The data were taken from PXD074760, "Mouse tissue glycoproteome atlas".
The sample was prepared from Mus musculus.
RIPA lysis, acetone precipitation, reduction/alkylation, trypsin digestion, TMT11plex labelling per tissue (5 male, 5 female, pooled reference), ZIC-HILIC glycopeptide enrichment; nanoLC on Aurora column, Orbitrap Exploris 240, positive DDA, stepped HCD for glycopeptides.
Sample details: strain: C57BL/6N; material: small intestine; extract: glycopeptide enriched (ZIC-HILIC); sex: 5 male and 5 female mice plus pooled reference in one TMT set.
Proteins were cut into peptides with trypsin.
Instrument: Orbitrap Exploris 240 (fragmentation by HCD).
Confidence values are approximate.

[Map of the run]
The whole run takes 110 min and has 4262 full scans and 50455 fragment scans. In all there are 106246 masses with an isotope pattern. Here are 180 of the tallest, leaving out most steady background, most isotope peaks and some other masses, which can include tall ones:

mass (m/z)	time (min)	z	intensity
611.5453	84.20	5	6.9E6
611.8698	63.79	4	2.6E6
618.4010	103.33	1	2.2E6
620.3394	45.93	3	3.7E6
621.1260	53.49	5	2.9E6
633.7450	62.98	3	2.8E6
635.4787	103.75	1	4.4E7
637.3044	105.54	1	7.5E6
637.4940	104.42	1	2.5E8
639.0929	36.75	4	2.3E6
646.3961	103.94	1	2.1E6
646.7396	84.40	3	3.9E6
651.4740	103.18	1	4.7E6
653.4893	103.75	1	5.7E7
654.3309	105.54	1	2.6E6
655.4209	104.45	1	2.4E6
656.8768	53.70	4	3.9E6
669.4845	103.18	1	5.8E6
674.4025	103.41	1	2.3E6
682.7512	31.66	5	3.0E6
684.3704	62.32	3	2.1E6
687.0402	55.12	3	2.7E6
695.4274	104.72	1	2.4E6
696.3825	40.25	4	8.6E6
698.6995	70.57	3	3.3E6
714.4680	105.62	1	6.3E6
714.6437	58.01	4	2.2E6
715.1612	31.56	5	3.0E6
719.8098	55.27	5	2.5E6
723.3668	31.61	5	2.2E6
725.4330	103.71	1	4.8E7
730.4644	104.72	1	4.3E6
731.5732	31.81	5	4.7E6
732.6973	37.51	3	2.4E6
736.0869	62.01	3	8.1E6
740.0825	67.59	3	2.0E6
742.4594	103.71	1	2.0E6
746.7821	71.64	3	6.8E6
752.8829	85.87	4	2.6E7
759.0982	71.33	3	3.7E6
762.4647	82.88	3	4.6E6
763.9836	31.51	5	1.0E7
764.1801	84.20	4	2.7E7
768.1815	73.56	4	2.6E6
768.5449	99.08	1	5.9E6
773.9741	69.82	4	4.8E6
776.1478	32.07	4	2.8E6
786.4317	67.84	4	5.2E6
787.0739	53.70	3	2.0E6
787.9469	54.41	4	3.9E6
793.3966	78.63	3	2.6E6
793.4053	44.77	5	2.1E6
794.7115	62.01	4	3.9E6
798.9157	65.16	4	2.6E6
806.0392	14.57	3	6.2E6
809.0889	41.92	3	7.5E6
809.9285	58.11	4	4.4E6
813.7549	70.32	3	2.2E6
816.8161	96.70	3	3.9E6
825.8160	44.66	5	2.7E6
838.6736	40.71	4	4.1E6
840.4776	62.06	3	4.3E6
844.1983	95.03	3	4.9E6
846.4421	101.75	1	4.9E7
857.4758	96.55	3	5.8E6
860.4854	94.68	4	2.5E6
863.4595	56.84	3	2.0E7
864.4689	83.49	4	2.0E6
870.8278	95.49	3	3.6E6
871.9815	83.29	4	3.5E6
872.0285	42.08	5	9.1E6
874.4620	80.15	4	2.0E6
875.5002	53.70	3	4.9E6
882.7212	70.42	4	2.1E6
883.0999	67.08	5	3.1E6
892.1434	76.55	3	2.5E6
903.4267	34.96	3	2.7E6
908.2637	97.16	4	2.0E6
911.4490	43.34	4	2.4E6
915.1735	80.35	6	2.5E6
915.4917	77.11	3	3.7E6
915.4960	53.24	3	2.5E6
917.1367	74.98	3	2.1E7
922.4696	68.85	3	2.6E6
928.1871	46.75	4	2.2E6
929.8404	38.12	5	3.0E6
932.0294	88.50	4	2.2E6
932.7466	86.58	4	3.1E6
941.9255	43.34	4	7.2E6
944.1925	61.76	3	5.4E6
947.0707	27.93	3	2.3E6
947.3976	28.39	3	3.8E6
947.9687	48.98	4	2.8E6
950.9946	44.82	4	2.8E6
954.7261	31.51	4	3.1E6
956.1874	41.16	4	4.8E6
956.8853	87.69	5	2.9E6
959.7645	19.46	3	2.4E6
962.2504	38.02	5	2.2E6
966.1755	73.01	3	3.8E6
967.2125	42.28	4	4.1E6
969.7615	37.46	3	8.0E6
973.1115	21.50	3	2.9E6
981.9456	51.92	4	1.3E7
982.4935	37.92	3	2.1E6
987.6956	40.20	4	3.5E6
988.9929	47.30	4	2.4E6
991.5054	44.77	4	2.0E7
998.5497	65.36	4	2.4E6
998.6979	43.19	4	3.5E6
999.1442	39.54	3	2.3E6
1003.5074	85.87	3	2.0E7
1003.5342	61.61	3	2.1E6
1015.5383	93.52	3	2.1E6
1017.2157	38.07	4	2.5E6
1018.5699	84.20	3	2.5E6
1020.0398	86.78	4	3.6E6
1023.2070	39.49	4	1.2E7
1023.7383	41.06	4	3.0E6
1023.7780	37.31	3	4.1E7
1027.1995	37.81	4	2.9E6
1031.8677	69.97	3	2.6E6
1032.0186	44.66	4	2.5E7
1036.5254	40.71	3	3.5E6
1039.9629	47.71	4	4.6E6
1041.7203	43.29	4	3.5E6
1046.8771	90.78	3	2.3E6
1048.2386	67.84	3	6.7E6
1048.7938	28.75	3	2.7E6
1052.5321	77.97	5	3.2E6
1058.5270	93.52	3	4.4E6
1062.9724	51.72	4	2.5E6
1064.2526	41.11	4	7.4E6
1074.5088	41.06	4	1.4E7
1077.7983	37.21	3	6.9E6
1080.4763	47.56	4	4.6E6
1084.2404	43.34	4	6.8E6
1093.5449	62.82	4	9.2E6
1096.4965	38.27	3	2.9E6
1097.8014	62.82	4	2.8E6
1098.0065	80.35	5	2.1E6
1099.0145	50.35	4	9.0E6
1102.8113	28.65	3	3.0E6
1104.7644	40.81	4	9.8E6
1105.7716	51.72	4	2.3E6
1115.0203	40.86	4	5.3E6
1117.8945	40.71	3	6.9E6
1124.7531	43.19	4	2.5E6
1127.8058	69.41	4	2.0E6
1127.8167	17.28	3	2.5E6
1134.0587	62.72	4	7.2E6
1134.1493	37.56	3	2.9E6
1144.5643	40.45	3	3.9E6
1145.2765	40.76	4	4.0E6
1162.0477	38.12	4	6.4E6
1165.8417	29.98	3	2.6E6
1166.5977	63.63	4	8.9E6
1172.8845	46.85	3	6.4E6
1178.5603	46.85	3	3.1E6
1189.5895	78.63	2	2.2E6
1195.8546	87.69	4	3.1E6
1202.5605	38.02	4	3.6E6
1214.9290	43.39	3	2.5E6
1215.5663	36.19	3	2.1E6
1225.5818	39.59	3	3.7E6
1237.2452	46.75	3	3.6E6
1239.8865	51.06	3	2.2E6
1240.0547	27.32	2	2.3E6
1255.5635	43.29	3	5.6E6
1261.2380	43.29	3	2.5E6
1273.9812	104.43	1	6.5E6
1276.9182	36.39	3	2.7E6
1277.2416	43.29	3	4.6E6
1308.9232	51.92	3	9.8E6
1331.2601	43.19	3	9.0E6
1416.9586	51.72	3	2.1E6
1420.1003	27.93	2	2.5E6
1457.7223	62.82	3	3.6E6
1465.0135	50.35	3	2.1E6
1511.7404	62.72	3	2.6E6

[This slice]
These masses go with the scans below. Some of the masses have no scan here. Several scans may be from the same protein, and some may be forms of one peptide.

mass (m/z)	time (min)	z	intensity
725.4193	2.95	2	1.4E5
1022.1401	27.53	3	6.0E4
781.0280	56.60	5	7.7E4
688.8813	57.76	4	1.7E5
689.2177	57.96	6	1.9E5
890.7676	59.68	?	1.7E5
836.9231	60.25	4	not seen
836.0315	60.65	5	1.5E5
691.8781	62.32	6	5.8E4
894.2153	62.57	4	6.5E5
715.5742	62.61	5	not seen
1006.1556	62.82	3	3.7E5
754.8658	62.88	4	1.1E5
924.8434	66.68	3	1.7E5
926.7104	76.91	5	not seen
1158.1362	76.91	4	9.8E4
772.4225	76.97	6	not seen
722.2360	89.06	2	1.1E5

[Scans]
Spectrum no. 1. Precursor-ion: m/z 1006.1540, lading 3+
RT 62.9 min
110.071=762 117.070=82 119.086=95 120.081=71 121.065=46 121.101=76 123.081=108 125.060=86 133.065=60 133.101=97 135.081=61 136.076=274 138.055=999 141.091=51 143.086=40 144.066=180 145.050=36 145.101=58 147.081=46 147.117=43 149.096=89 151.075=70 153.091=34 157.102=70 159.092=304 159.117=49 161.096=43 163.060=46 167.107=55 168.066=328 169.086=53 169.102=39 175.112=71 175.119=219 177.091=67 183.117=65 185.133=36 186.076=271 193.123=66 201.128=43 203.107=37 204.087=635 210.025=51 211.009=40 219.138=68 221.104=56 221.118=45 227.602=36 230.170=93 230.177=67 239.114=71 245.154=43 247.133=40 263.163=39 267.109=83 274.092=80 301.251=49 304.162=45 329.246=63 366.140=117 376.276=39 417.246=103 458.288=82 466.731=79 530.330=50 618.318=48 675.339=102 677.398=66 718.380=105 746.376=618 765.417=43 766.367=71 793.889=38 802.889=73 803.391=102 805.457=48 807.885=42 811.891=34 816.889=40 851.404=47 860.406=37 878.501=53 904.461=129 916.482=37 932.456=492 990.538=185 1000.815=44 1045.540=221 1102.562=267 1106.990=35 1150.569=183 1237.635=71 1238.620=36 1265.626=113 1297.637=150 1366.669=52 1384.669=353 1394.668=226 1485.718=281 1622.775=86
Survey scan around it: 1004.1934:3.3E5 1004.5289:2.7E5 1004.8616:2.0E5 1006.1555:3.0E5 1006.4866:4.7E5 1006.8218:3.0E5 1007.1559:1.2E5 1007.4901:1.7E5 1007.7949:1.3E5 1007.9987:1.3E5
Assignments: 110.07 Imm-H, 746.38 b5, 932.46 b6, 1384.67 y11, 159.09 Imm-W, 1485.72 y12, 136.08 Imm-Y, 1102.56 b8, 1394.67 b10, 1045.54 b7, 175.12 y1, 990.54 y8, 1150.57 y9, 1297.64 y10, 904.46 a6, 1265.63 b9, 718.38 a5, 417.25 y3, 803.39 y13-H2O^2 isotope, 675.34 b4, 230.17 cleaved tag, 1622.78 y13, 267.11 EH internal, 458.29 b2, 802.89 y13-H2O^2, 239.11 HT internal, 766.37 b11^2, 120.08 Imm-F, 677.40 y5, 221.10 HT-H2O internal, 1366.67 y11-H2O, 530.33 y4, 805.46 y6, 618.32 b3, 851.40 b13-H2O^2, 304.16 y2, 807.89 b12-H2O^2, 816.89 b12^2, 860.41 b13^2, 916.48 y7-NH3, 811.89 y13^2
Top candidate: (tmt)-VEC(cam)GAWIGYEHTSFC(cam)GQQFILER
ID confidence: 0.99
Protein: Beta-crystallin A1 (Cryba1, P02525)

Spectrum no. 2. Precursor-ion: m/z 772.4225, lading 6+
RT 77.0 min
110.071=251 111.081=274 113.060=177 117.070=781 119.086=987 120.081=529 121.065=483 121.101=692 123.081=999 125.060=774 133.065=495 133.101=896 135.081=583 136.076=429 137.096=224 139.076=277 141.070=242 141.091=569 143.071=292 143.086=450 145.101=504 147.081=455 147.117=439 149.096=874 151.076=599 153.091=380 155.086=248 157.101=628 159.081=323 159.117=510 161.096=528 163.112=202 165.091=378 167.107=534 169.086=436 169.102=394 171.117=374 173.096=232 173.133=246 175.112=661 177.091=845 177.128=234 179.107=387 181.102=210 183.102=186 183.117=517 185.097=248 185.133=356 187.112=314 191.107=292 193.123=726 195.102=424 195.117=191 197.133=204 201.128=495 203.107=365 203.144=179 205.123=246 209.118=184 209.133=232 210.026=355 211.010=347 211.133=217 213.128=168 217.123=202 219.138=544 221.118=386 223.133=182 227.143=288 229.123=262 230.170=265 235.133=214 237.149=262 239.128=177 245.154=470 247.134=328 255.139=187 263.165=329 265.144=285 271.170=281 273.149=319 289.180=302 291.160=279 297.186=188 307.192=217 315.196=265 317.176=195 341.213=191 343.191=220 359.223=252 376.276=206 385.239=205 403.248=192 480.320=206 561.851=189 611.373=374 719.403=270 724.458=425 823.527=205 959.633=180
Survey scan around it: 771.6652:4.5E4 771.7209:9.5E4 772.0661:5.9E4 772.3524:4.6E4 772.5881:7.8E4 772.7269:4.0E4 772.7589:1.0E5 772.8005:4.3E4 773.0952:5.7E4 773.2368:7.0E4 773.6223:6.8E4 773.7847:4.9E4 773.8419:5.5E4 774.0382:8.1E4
Assignments: 136.08 Imm-Y, 724.46 b5, 611.37 b4, 719.40 y8^2, 230.17 cleaved tag, 110.07 Imm-H, 480.32 y4^2, 376.28 y1, 823.53 b6, 561.85 y5^2, 959.63 y4
Top candidate: (tmt)-NPLGLVPVLENSQGHLVTESVITC(cam)EYLDEAYPEK(tmt)K(tmt)
ID confidence: 0.60
Protein: Glutathione S-transferase omega-1 (Gsto1, O09131), if the peptide is right

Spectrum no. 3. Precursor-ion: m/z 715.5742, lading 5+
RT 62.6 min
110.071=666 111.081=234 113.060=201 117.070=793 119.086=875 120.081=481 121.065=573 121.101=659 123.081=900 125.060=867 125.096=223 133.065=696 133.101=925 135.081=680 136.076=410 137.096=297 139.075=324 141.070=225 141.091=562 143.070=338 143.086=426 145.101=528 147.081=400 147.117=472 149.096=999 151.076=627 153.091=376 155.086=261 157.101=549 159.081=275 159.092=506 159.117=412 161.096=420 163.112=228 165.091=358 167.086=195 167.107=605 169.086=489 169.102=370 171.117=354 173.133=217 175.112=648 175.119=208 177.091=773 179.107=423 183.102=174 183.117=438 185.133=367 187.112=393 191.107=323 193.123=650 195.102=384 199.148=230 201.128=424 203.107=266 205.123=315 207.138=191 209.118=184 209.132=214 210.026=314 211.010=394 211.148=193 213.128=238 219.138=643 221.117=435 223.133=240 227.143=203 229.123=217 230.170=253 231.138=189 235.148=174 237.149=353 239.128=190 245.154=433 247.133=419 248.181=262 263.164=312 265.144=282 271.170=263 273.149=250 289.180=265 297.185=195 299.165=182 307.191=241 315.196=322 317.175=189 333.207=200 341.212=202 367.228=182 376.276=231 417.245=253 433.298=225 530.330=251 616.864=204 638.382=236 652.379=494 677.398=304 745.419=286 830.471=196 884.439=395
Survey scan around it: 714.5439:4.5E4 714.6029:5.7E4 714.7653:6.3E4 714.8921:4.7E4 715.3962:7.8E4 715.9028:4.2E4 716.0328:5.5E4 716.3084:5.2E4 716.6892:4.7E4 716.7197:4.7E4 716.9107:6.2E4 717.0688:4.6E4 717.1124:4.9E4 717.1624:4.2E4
Against scan 1, the neutral mass is about 557.39 Da heavier. The peaks in common include that scan's y1, y3, y4 and y5.
Assignments: 110.07 Imm-H, 159.09 Imm-W, 652.38 b8^2, 120.08 Imm-F, 136.08 Imm-Y, 677.40 y5, 745.42 b9^2, 230.17 cleaved tag, 417.25 y3, 530.33 y4, 175.12 y1, 616.86 b7^2, 830.47 b11^2
Top candidate: (tmt)-SLK(tmt)VEC(cam)GAWIGYEHTSFC(cam)GQQFILER
ID confidence: 0.90
Protein: Beta-crystallin A1 (Cryba1, P02525)

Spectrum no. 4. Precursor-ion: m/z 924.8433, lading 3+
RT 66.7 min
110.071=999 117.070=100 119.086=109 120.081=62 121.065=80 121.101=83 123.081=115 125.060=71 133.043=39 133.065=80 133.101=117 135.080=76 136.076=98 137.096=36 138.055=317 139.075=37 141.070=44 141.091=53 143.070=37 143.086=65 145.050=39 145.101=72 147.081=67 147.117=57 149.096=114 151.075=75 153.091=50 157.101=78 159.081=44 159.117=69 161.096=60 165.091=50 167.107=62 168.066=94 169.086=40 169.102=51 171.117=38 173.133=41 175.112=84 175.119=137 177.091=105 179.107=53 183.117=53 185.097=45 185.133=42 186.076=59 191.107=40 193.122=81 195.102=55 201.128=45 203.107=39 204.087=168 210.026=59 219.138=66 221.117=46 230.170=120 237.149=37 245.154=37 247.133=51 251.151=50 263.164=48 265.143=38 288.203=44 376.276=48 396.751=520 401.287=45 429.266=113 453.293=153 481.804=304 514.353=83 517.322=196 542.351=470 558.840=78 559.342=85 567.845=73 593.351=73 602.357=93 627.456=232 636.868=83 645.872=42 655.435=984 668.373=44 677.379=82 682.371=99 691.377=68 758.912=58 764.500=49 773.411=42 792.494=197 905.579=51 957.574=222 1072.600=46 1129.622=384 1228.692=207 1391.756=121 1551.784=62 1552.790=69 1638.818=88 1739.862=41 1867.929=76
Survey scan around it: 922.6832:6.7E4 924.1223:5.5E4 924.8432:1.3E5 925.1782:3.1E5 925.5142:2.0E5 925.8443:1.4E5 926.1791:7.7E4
Assignments: 110.07 Imm-H, 655.44 b5, 396.75 b6^2, 542.35 b4, 1129.62 y10, 481.80 b8^2, 627.46 y5, 957.57 y8, 1228.69 y11, 792.49 b6, 517.32 b9^2, 453.29 b7^2, 175.12 y1, 1391.76 y12, 230.17 cleaved tag, 429.27 b3, 682.37 b12-H2O^2, 136.08 Imm-Y, 602.36 b11-H2O^2, 1638.82 y14, 559.34 b10-H2O^2 isotope, 514.35 a4, 558.84 b10-H2O^2, 1867.93 y17, 567.85 b10^2, 1552.79 y13 isotope, 691.38 b12^2, 1551.78 y13, 905.58 b7, 251.15 IH internal, 764.50 a6, 1072.60 y9, 401.29 y3, 288.20 y2, 1739.86 y15, 133.04 Imm-C(cam)
Top candidate: (tmt)-AAGIIHLGATSC(cam)YVGDNTDLIILR
ID confidence: 0.99
Protein: Adenylosuccinate lyase (Adsl, P54822)

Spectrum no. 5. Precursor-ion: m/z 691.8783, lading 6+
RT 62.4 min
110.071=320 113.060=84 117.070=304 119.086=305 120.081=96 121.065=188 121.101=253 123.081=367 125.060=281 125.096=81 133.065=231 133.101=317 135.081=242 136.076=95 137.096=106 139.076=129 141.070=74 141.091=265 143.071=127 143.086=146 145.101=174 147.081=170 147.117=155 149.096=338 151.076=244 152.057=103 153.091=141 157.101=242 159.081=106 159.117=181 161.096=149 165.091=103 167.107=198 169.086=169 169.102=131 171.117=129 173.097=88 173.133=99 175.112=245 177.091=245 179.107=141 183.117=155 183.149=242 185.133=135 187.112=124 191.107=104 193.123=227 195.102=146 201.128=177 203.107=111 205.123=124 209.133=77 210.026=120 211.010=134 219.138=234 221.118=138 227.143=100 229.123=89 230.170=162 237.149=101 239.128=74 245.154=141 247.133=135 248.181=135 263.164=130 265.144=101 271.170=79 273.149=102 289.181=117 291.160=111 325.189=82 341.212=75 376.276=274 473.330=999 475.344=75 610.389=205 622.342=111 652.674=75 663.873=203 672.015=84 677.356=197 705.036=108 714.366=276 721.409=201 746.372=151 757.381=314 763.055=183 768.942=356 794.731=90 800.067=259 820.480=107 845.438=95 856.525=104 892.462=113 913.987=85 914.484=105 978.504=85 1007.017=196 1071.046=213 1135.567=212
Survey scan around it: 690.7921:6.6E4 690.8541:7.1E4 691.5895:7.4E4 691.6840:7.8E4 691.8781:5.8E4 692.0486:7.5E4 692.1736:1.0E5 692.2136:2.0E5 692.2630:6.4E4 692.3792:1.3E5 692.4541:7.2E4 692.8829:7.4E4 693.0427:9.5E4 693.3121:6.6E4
Assignments: 473.33 y2, 768.94 y12^2, 110.07 Imm-H, 757.38 b18^3, 714.37 b17^3, 376.28 y1, 800.07 b19^3, 1071.05 b17^2, 1135.57 b18^2, 610.39 y3, 663.87 y10^2, 721.41 b4, 1007.02 b16^2, 230.17 cleaved tag, 622.34 b3, 820.48 b5, 914.48 b14^2 isotope, 856.53 y5, 120.08 Imm-F, 136.08 Imm-Y, 913.99 b14^2, 978.50 b15^2, 325.19 PIN internal, 652.67 b15^3
Top candidate: (tmt)-TYQVVLGEHERGVEEGQEQVIPINAGDLFVHPK(tmt)
ID confidence: 0.90
Protein: Chymotrypsin-like elastase family member 3B (Cela3b, Q9CQ52)

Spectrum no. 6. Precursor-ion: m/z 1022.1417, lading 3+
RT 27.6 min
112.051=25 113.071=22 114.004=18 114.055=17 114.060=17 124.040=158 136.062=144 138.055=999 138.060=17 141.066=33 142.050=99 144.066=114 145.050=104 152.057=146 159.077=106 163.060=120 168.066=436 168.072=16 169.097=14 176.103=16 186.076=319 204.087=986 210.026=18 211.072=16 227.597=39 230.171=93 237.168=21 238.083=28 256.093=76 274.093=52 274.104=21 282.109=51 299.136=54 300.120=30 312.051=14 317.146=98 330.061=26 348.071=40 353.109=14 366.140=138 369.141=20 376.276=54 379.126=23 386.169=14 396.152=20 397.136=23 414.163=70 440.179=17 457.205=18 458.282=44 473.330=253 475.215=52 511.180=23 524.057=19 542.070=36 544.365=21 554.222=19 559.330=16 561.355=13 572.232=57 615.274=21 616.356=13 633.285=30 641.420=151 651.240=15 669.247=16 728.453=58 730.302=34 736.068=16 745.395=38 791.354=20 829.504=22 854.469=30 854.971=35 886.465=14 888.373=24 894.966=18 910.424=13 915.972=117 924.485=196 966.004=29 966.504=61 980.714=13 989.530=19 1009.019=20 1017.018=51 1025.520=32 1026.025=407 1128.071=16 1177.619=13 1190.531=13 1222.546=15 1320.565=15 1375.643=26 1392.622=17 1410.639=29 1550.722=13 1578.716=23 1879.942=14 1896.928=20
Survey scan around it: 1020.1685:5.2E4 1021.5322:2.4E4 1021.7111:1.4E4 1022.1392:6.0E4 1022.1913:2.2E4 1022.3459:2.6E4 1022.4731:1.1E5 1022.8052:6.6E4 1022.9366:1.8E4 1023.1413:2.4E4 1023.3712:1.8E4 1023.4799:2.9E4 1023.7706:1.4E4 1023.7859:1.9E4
Assignments: 138.06 oxonium HexNAc fragment, 204.09 oxonium HexNAc, 168.07 oxonium HexNAc-2H2O, 1026.03 Y1^2, 186.08 oxonium HexNAc-H2O, 473.33 y2, 924.49 Y0^2, 641.42 y4, 366.14 oxonium HexHexNAc, 144.07 oxonium HexNAc fragment, 159.08 TG internal, 230.17 cleaved tag, 728.45 y5, 376.28 y1, 458.28 b2, 745.40 b5, 141.07 TG-H2O internal, 1375.64 b11, 829.50 y6, 544.37 y3, 237.17 y2^2, 989.53 y7, 559.33 b3, 169.10 PA internal, 1190.53 b9-NH3, 616.36 b4
Top candidate: (tmt)-VETGENC(cam)TSPAPK(tmt) carrying about 1216 Da of N-glycan of unsettled composition
ID confidence: 0.90
Protein: Inositol 1,4,5-trisphosphate-gated calcium channel ITPR1 (Itpr1, P11881)

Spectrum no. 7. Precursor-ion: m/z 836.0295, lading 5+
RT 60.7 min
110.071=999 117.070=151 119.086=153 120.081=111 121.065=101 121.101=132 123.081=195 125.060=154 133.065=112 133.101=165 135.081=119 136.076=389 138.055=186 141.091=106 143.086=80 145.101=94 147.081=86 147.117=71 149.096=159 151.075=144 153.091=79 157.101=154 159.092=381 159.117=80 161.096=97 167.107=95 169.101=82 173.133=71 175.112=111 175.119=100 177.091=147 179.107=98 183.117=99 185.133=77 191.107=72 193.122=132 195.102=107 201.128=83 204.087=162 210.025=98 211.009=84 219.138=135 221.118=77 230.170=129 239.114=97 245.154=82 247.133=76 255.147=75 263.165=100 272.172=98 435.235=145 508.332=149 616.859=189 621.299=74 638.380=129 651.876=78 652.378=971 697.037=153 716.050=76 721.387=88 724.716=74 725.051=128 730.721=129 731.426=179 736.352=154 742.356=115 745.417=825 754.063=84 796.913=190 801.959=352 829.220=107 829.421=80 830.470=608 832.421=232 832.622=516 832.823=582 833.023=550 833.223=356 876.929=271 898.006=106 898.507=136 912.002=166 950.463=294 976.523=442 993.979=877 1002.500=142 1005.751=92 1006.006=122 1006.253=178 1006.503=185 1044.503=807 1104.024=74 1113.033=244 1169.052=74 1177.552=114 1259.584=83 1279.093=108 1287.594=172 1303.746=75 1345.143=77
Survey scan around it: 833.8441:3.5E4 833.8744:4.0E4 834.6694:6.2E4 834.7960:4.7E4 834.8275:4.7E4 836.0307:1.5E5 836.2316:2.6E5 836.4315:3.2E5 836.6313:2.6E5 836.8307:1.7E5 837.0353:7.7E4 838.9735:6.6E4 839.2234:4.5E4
Relative to scan 3, this peptide measures about 602.28 Da heavier. Recurring here: scan 3's b7^2, b8^2, b9^2, b11^2 and y1.
Assignments: 110.07 Imm-H, 652.38 b8^2, 993.98 y16^2, 745.42 b9^2, 1044.50 y17^2, 830.47 b11^2, 832.82 prec-NH3^5 isotope, 833.02 prec-NH3^5 2nd isotope, 832.62 prec-NH3^5, 976.52 b13^2, 136.08 Imm-Y, 159.09 Imm-W, 833.22 prec-NH3^5 3rd isotope, 801.96 b10^2, 950.46 y15^2, 876.93 y14^2, 1113.03 y18^2, 832.42 prec-H2O^5, 796.91 y13^2, 616.86 b7^2, 1287.59 y21^2, 912.00 b12^2, 697.04 b14^3, 508.33 b5^2, 435.24 y3, 1002.50 y8-NH3, 730.72 b15^3, 230.17 cleaved tag, 742.36 y18^3, 1177.55 y19^2, 120.08 Imm-F, 1279.09 y21-NH3^2, 175.12 y1, 272.17 y2, 239.11 HT internal, 1303.75 b8, 255.15 y2-NH3, 621.30 y5, 1104.02 y18-H2O^2
Top candidate: (tmt)-SLK(tmt)VEC(cam)GAWIGYEHTSFC(cam)GQQFILERGEYPR
ID confidence: 0.99
Protein: Beta-crystallin A1 (Cryba1, P02525)

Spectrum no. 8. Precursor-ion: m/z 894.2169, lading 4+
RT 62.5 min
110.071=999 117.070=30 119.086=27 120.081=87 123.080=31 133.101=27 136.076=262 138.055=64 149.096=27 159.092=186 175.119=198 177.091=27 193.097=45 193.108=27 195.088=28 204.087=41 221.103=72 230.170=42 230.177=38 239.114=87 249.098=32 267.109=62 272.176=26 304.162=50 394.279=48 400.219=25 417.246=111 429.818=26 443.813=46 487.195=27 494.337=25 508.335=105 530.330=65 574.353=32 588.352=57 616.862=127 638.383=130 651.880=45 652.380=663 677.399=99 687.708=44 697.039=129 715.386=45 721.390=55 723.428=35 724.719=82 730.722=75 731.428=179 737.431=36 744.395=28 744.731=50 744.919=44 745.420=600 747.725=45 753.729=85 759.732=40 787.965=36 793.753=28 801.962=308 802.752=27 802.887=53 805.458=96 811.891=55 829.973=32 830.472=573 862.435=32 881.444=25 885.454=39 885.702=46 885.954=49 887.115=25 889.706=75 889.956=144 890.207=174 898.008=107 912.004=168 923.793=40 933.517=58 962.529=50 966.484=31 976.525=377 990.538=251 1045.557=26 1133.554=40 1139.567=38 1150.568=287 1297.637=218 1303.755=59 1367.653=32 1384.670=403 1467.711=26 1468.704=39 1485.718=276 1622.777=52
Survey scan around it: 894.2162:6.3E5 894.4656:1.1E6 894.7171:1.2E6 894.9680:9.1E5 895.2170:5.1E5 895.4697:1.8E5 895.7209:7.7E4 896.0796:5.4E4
The same neutral mass as scan 3, in a different charge state and at about the same time. Recurring here: scan 3's b7^2, b8^2, b9^2, b11^2, y1, y3, y4 and y5.
Assignments: 110.07 Imm-H, 652.38 b8^2, 745.42 b9^2, 830.47 b11^2, 1384.67 y11, 976.53 b13^2, 801.96 b10^2, 1150.57 y9, 1485.72 y12, 136.08 Imm-Y, 990.54 y8, 1297.64 y10, 175.12 y1, 159.09 Imm-W, 890.21 prec-NH3^4 isotope, 912.00 b12^2, 889.96 prec-NH3^4, 697.04 b14^3, 616.86 b7^2, 417.25 y3, 508.34 b5^2, 677.40 y5, 805.46 y6, 120.08 Imm-F, 239.11 HT internal, 889.71 prec-H2O^4, 730.72 b15^3, 221.10 HT-H2O internal, 530.33 y4, 267.11 EH internal, 1303.76 b8, 933.52 y7, 588.35 b6^2, 811.89 y13^2, 802.89 y13-H2O^2, 1622.78 y13, 304.16 y2, 394.28 b3^2, 443.81 b4^2, 230.17 cleaved tag, 923.79 b20^3, 759.73 b16^3, 1133.55 y9-NH3, 1468.70 y12-NH3, 1367.65 y11-NH3, 249.10 EH-H2O internal, 966.48 b21^3, 487.20 GYEH internal, 1467.71 y12-H2O, 400.22 y3-NH3
Top candidate: (tmt)-SLK(tmt)VEC(cam)GAWIGYEHTSFC(cam)GQQFILER
ID confidence: 0.99
Protein: Beta-crystallin A1 (Cryba1, P02525)

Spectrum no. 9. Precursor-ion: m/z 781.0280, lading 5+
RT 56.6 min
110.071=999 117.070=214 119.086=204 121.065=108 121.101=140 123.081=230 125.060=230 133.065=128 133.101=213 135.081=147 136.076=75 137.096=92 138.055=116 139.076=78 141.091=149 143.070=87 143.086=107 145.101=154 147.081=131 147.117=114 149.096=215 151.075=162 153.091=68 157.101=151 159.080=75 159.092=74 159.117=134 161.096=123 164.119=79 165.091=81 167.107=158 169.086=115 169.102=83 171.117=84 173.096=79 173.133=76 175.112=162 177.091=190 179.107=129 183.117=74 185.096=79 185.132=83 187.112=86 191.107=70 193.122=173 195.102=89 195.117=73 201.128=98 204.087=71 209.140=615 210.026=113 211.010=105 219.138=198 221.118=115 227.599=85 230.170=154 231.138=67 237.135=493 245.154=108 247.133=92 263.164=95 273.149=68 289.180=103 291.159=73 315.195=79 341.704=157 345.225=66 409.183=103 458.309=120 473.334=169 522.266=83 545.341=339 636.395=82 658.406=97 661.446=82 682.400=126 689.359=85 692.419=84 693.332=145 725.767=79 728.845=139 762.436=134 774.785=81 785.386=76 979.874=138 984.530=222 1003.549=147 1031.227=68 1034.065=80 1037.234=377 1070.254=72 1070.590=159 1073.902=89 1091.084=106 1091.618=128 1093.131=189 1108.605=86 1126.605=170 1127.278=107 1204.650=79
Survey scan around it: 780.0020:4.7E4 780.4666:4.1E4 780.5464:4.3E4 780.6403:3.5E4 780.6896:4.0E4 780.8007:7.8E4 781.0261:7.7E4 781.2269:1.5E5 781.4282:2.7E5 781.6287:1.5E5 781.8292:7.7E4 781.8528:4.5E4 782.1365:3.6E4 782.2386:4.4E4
Assignments: 110.07 Imm-H, 209.14 a2, 237.14 b2, 1037.23 y28^3, 545.34 y5, 984.53 y18^2, 1126.61 y21^2, 1070.59 y29^3 isotope, 341.70 y6^2, 230.17 cleaved tag, 1003.55 y27^3, 693.33 b7, 979.87 y26^3, 762.44 y14^2, 682.40 y6, 458.31 y4, 1127.28 y31^3, 1091.08 y20^2, 409.18 b4, 1073.90 b30^3, 522.27 b5, 1034.07 y19^2, 1204.65 y23^2, 1070.25 y29^3, 345.23 y3
Top candidate: HVGDLGNVTAGK(tmt)DGVANVSIEDRVISLSGEHSIIGR
ID confidence: 0.90
Protein: Superoxide dismutase [Cu-Zn] (Sod1, P08228)

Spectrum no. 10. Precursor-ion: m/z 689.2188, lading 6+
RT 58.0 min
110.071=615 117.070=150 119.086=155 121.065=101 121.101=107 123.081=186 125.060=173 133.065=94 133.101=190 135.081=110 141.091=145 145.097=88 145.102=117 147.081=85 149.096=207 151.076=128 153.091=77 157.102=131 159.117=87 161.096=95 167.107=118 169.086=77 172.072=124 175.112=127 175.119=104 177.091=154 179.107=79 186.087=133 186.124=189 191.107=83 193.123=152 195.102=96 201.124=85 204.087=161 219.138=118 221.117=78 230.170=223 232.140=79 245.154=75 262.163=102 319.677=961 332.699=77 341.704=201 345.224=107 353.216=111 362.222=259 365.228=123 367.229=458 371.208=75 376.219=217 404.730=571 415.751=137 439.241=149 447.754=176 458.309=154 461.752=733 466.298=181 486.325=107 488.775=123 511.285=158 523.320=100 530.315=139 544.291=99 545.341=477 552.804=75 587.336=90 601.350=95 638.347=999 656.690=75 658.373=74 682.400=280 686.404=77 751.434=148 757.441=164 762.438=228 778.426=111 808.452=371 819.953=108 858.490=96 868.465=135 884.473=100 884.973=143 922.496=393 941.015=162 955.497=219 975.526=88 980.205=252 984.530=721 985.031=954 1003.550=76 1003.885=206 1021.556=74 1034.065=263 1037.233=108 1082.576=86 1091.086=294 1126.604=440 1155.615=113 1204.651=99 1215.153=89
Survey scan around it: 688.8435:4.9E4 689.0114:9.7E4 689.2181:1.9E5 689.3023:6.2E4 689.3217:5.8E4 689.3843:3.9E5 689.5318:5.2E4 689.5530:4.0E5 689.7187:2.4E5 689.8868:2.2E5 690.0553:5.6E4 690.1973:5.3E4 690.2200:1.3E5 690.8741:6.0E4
Against scan 9, this peptide measures about 229.17 Da heavier. Recurring here: scan 9's y14^2, y18^2, y19^2, y20^2, y21^2, y23^2, y27^3 and y28^3. Shifted by that mass: scan 9's b2 to 466.30, b4 to 638.35, b5 to 751.43, b7 to 922.50.
Assignments: 638.35 b4, 319.68 b4^2, 985.03 y18^2 isotope, 461.75 b7^2, 984.53 y18^2, 110.07 Imm-H, 404.73 b6^2, 545.34 y5, 367.23 b1, 1126.60 y21^2, 922.50 b7, 808.45 b6, 1091.09 y20^2, 682.40 y6, 1034.07 y19^2, 762.44 y14^2, 230.17 cleaved tag, 955.50 y9, 376.22 b5^2, 1003.89 y27^3 isotope, 341.70 y6^2, 466.30 b2, 941.02 y17^2, 511.29 b8^2, 458.31 y4, 751.43 b5, 884.97 y16^2 isotope, 530.32 GK(tmt)D internal, 868.47 y8, 186.09 AN internal, 172.07 GN internal, 1155.62 y11, 819.95 y15^2, 1037.23 y28^3, 345.22 y3, 486.33 AGK(tmt) internal, 175.12 y1, 262.16 b3^2, 523.32 b3, 884.47 y16^2, 1204.65 y23^2, 601.35 AGK(tmt)D internal, 587.34 GK(tmt)DG internal, 1082.58 y20-NH3^2, 201.12 VT internal, 232.14 y2, 332.70 y6-H2O^2, 1003.55 y27^3, 552.80 b9-H2O^2, 656.69 y18^3, 1021.56 b8
Top candidate: (tmt)-HVGDLGNVTAGK(tmt)DGVANVSIEDRVISLSGEHSIIGR
ID confidence: 0.99
Protein: Superoxide dismutase [Cu-Zn] (Sod1, P08228)

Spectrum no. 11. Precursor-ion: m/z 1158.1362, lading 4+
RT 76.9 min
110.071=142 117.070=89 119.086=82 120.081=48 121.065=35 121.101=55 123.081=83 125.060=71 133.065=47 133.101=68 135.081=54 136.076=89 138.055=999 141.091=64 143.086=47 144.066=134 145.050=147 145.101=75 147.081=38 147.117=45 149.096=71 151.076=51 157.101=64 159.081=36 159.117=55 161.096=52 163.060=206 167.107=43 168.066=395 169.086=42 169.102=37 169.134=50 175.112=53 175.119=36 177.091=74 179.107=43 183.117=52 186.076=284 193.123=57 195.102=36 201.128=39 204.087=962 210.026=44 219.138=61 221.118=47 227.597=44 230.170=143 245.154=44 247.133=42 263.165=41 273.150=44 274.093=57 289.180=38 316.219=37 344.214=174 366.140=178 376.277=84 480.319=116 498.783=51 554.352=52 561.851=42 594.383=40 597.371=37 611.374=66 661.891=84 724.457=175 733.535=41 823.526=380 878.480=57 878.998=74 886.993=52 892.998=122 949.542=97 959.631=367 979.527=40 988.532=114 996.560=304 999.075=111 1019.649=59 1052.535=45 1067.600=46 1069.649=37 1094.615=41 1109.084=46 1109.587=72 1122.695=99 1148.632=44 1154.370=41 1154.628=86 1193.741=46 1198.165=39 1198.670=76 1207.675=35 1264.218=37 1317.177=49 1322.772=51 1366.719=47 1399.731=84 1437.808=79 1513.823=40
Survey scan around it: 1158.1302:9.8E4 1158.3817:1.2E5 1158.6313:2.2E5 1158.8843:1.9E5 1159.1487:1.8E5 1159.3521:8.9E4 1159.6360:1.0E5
Assignments: 823.53 b6, 959.63 y4, 724.46 b5, 344.21 b1, 230.17 cleaved tag, 110.07 Imm-H, 893.00 b15^2, 480.32 y4^2, 999.08 b17^2, 1122.70 y5, 949.54 b16^2, 136.08 Imm-Y, 661.89 y7^2, 376.28 y1, 1437.81 y8, 1198.67 b21-H2O^2 isotope, 1109.59 y14^2 isotope, 611.37 b4, 1019.65 b8, 554.35 b3, 1322.77 y7, 1317.18 y18^2, 1366.72 y19^2, 1193.74 y6, 1109.08 y14^2, 1052.54 y13^2, 1148.63 b20-H2O^2, 561.85 y5^2, 733.54 y2, 1198.17 b21-H2O^2, 597.37 y6^2, 316.22 a1
Top candidate: (tmt)-NPLGLVPVLENSQGHLVTESVITC(cam)EYLDEAYPEK(tmt)K(tmt)
ID confidence: 0.99
Protein: Glutathione S-transferase omega-1 (Gsto1, O09131)

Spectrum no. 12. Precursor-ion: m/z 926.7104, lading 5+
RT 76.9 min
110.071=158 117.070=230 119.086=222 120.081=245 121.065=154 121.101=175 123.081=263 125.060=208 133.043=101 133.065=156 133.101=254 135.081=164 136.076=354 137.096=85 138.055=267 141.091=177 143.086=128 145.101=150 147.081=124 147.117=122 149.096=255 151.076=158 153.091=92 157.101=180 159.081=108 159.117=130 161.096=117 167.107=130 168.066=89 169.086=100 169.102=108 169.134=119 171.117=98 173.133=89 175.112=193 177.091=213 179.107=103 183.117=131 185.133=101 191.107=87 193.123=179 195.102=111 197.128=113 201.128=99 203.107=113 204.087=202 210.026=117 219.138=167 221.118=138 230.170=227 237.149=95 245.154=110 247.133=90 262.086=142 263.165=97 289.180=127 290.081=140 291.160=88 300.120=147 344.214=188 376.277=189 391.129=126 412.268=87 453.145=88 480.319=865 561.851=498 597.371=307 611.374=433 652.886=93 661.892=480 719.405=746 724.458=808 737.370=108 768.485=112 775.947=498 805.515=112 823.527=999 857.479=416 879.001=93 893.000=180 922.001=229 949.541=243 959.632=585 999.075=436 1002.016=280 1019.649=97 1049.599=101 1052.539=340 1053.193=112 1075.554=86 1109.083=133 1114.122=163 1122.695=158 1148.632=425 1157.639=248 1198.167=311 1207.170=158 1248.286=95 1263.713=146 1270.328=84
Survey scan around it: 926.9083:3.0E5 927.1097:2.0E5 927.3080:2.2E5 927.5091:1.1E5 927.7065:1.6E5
The same neutral mass as scan 11, at another charge and at about the same time. The peaks in common include scan 11's y4, y4^2, y5, y5^2, y6^2, y7^2, y13^2 and y14^2.
Assignments: 823.53 b6, 480.32 y4^2, 724.46 b5, 719.41 y8^2, 959.63 y4, 775.95 y9^2, 561.85 y5^2, 661.89 y7^2, 999.08 b17^2, 611.37 b4, 1148.63 b20-H2O^2, 857.48 y10^2, 136.08 Imm-Y, 1052.54 y13^2, 1198.17 b21-H2O^2, 597.37 y6^2, 1002.02 y12^2, 1157.64 b20^2, 949.54 b16^2, 922.00 y11^2, 230.17 cleaved tag, 376.28 y1, 344.21 b1, 893.00 b15^2, 1114.12 b19^2, 110.07 Imm-H, 1207.17 b21^2, 1122.70 y5, 1263.71 b22^2, 262.09 TC(cam) internal, 290.08 C(cam)E internal, 1109.08 y14^2, 391.13 TC(cam)E internal, 169.13 VP-CO internal, 197.13 VP internal, 805.52 b6-H2O, 1049.60 b18^2, 133.04 Imm-C(cam), 1019.65 b8, 652.89 y7-H2O^2, 453.15 C(cam)EY internal
Top candidate: (tmt)-NPLGLVPVLENSQGHLVTESVITC(cam)EYLDEAYPEK(tmt)K(tmt)
ID confidence: 0.99
Protein: Glutathione S-transferase omega-1 (Gsto1, O09131)

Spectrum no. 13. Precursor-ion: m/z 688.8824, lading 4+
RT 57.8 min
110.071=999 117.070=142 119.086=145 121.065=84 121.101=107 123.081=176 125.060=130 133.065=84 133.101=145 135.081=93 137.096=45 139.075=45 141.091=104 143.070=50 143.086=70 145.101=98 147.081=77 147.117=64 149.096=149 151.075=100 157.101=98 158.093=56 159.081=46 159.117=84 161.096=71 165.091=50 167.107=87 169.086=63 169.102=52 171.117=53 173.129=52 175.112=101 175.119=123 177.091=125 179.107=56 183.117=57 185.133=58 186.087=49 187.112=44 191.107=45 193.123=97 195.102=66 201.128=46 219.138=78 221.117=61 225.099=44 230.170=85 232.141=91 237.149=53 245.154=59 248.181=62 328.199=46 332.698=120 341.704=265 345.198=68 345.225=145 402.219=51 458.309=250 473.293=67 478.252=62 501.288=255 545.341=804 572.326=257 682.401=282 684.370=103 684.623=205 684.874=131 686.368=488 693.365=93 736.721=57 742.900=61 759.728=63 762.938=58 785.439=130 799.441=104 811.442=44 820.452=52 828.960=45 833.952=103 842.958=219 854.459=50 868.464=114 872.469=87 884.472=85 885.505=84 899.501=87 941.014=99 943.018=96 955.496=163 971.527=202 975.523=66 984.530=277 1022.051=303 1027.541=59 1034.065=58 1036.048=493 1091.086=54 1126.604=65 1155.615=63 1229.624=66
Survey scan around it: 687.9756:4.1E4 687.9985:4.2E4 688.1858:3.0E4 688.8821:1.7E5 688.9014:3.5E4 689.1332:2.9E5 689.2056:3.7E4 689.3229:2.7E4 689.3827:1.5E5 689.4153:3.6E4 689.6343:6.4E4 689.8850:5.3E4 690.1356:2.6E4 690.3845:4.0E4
Compared with scan 9, the neutral mass is about 1148.60 Da lighter. The peaks in common include that scan's y4, y5, y6, y6^2, y18^2, y19^2, y20^2 and y21^2.
Assignments: 110.07 Imm-H, 545.34 y5, 1036.05 b18^2, 686.37 b5, 682.40 y6, 984.53 y18^2, 341.70 y6^2, 572.33 b4, 501.29 b3, 458.31 y4, 842.96 b14^2, 684.62 prec-NH3^4, 971.53 b17^2, 955.50 y9, 345.23 y3, 684.87 prec-NH3^4 isotope, 785.44 b6, 175.12 y1, 332.70 y6-H2O^2, 868.46 y8, 799.44 b13^2, 833.95 b14-H2O^2, 684.37 prec-H2O^4, 941.01 y17^2, 943.02 b16^2, 693.37 b11^2, 232.14 y2, 872.47 b7, 899.50 b15^2, 230.17 cleaved tag, 884.47 y16^2, 345.20 b1, 473.29 a3, 975.52 y18-H2O^2, 1229.62 b10, 1126.60 y21^2, 1155.62 y11, 478.25 y9^2, 742.90 b12^2, 1027.54 b18-NH3^2, 1034.07 y19^2, 736.72 b19^3, 158.09 y1-NH3, 1091.09 y20^2, 402.22 b2, 854.46 b7-H2O, 186.09 AN internal, 328.20 y3-NH3, 225.10 HS internal, 811.44 y7
Top candidate: (tmt)-DGVANVSIEDRVISLSGEHSIIGR
ID confidence: 0.99
Protein: Superoxide dismutase [Cu-Zn] (Sod1, P08228)

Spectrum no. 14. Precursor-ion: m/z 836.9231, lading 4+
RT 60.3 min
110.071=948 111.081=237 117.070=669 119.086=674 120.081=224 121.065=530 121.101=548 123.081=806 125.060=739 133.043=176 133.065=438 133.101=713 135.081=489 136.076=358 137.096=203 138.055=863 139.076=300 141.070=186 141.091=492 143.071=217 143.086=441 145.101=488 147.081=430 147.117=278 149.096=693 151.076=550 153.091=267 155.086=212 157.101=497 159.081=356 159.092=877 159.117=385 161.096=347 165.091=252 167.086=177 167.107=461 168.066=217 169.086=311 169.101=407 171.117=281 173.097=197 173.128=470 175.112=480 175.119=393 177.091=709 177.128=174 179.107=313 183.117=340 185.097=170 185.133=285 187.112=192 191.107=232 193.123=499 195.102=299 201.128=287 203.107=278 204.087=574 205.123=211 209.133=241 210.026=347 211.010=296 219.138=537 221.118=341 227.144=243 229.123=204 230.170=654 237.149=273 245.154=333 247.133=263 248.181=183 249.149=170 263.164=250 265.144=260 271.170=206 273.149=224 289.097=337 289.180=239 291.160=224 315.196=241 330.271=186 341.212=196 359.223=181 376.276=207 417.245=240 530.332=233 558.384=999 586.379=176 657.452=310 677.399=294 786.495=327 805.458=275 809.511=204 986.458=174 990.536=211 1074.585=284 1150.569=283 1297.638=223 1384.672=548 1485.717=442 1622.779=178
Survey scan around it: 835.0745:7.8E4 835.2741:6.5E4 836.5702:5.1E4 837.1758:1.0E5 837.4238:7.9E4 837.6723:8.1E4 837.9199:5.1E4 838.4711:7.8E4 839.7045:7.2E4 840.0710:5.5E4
Compared with scan 3, this peptide measures about 229.17 Da lighter. The peaks in common include that scan's y1, y3, y4 and y5.
Assignments: 558.38 b3, 110.07 Imm-H, 159.09 Imm-W, 230.17 cleaved tag, 1384.67 y11, 173.13 a2, 1485.72 y12, 175.12 y1, 136.08 Imm-Y, 289.10 C(cam)GA internal, 786.50 b5, 657.45 b4, 677.40 y5, 1074.59 b8, 1150.57 y9, 805.46 y6, 417.25 y3, 530.33 y4, 120.08 Imm-F, 1297.64 y10, 990.54 y8, 1622.78 y13, 586.38 K(tmt)VE internal, 133.04 Imm-C(cam), 986.46 y16^2
Top candidate: SLK(tmt)VEC(cam)GAWIGYEHTSFC(cam)GQQFILER
ID confidence: 0.99
Protein: Beta-crystallin A1 (Cryba1, P02525)

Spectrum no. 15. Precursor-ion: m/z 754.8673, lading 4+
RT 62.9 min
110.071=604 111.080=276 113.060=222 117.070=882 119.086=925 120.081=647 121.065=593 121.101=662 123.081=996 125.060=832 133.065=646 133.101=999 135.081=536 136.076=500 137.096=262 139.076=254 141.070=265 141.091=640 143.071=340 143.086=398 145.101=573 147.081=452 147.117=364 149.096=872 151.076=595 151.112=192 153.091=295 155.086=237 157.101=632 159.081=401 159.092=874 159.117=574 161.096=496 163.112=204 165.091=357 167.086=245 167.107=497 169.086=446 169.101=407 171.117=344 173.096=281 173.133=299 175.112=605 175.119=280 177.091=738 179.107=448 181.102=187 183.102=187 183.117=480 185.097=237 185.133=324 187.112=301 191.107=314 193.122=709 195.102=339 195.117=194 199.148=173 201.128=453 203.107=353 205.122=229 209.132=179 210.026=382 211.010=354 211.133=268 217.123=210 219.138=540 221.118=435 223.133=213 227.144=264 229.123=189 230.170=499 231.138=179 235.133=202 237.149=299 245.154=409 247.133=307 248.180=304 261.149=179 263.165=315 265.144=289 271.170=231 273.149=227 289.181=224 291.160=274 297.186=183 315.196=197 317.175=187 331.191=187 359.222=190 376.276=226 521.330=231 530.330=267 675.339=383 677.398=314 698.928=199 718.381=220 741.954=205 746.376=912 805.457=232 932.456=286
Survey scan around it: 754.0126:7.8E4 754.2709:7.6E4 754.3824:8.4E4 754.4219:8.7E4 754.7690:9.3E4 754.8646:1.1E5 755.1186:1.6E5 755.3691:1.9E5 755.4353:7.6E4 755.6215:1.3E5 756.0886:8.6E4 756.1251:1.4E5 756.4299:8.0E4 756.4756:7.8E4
Same neutral mass as scan 1, at another charge and at about the same time. The peaks in common include scan 1's b4, b5, b6, y1, y4, y5 and y6.
Assignments: 746.38 b5, 159.09 Imm-W, 120.08 Imm-F, 110.07 Imm-H, 136.08 Imm-Y, 230.17 cleaved tag, 675.34 b4, 677.40 y5, 932.46 b6, 175.12 y1, 530.33 y4, 805.46 y6, 718.38 a5
Top candidate: (tmt)-VEC(cam)GAWIGYEHTSFC(cam)GQQFILER
ID confidence: 0.90
Protein: Beta-crystallin A1 (Cryba1, P02525)

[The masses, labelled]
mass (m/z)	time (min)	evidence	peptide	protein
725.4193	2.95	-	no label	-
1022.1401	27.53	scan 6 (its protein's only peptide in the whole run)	(tmt)-VETGENC(cam)TSPAPK(tmt) plus an N-glycan near 1216 Da; its composition is open	Itpr1 (rests on one peptide)
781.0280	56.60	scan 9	HVGDLGNVTAGK(tmt)DGVANVSIEDRVISLSGEHSIIGR	Sod1
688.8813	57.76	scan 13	(tmt)-DGVANVSIEDRVISLSGEHSIIGR	Sod1
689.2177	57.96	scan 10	(tmt)-HVGDLGNVTAGK(tmt)DGVANVSIEDRVISLSGEHSIIGR	Sod1
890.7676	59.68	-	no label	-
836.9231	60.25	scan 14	SLK(tmt)VEC(cam)GAWIGYEHTSFC(cam)GQQFILER	Cryba1
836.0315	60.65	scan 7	(tmt)-SLK(tmt)VEC(cam)GAWIGYEHTSFC(cam)GQQFILERGEYPR	Cryba1
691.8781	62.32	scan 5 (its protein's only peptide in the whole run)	(tmt)-TYQVVLGEHERGVEEGQEQVIPINAGDLFVHPK(tmt)	Cela3b (rests on one peptide)
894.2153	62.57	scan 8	(tmt)-SLK(tmt)VEC(cam)GAWIGYEHTSFC(cam)GQQFILER	Cryba1
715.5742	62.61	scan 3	(tmt)-SLK(tmt)VEC(cam)GAWIGYEHTSFC(cam)GQQFILER	Cryba1
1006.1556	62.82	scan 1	(tmt)-VEC(cam)GAWIGYEHTSFC(cam)GQQFILER	Cryba1
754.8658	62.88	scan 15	(tmt)-VEC(cam)GAWIGYEHTSFC(cam)GQQFILER	Cryba1
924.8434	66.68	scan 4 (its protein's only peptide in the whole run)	(tmt)-AAGIIHLGATSC(cam)YVGDNTDLIILR	Adsl (rests on one peptide)
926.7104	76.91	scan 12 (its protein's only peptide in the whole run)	(tmt)-NPLGLVPVLENSQGHLVTESVITC(cam)EYLDEAYPEK(tmt)K(tmt)	Gsto1 (rests on one peptide)
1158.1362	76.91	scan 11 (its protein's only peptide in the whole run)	(tmt)-NPLGLVPVLENSQGHLVTESVITC(cam)EYLDEAYPEK(tmt)K(tmt)	Gsto1 (rests on one peptide)
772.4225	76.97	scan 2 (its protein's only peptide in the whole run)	(tmt)-NPLGLVPVLENSQGHLVTESVITC(cam)EYLDEAYPEK(tmt)K(tmt) (uncertain)	Gsto1, if the peptide is right (rests on one peptide)
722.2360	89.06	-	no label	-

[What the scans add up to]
- Scans 1, 3, 7, 8, 14 and 15: 3 peptides of Beta-crystallin A1 (Cryba1, P02525). These scans cover residues 48-78 of its 198 residues.
- Scans 9, 10 and 13: 2 peptides of Superoxide dismutase [Cu-Zn] (Sod1, P08228). These scans cover residues 81-116 of its 154 residues.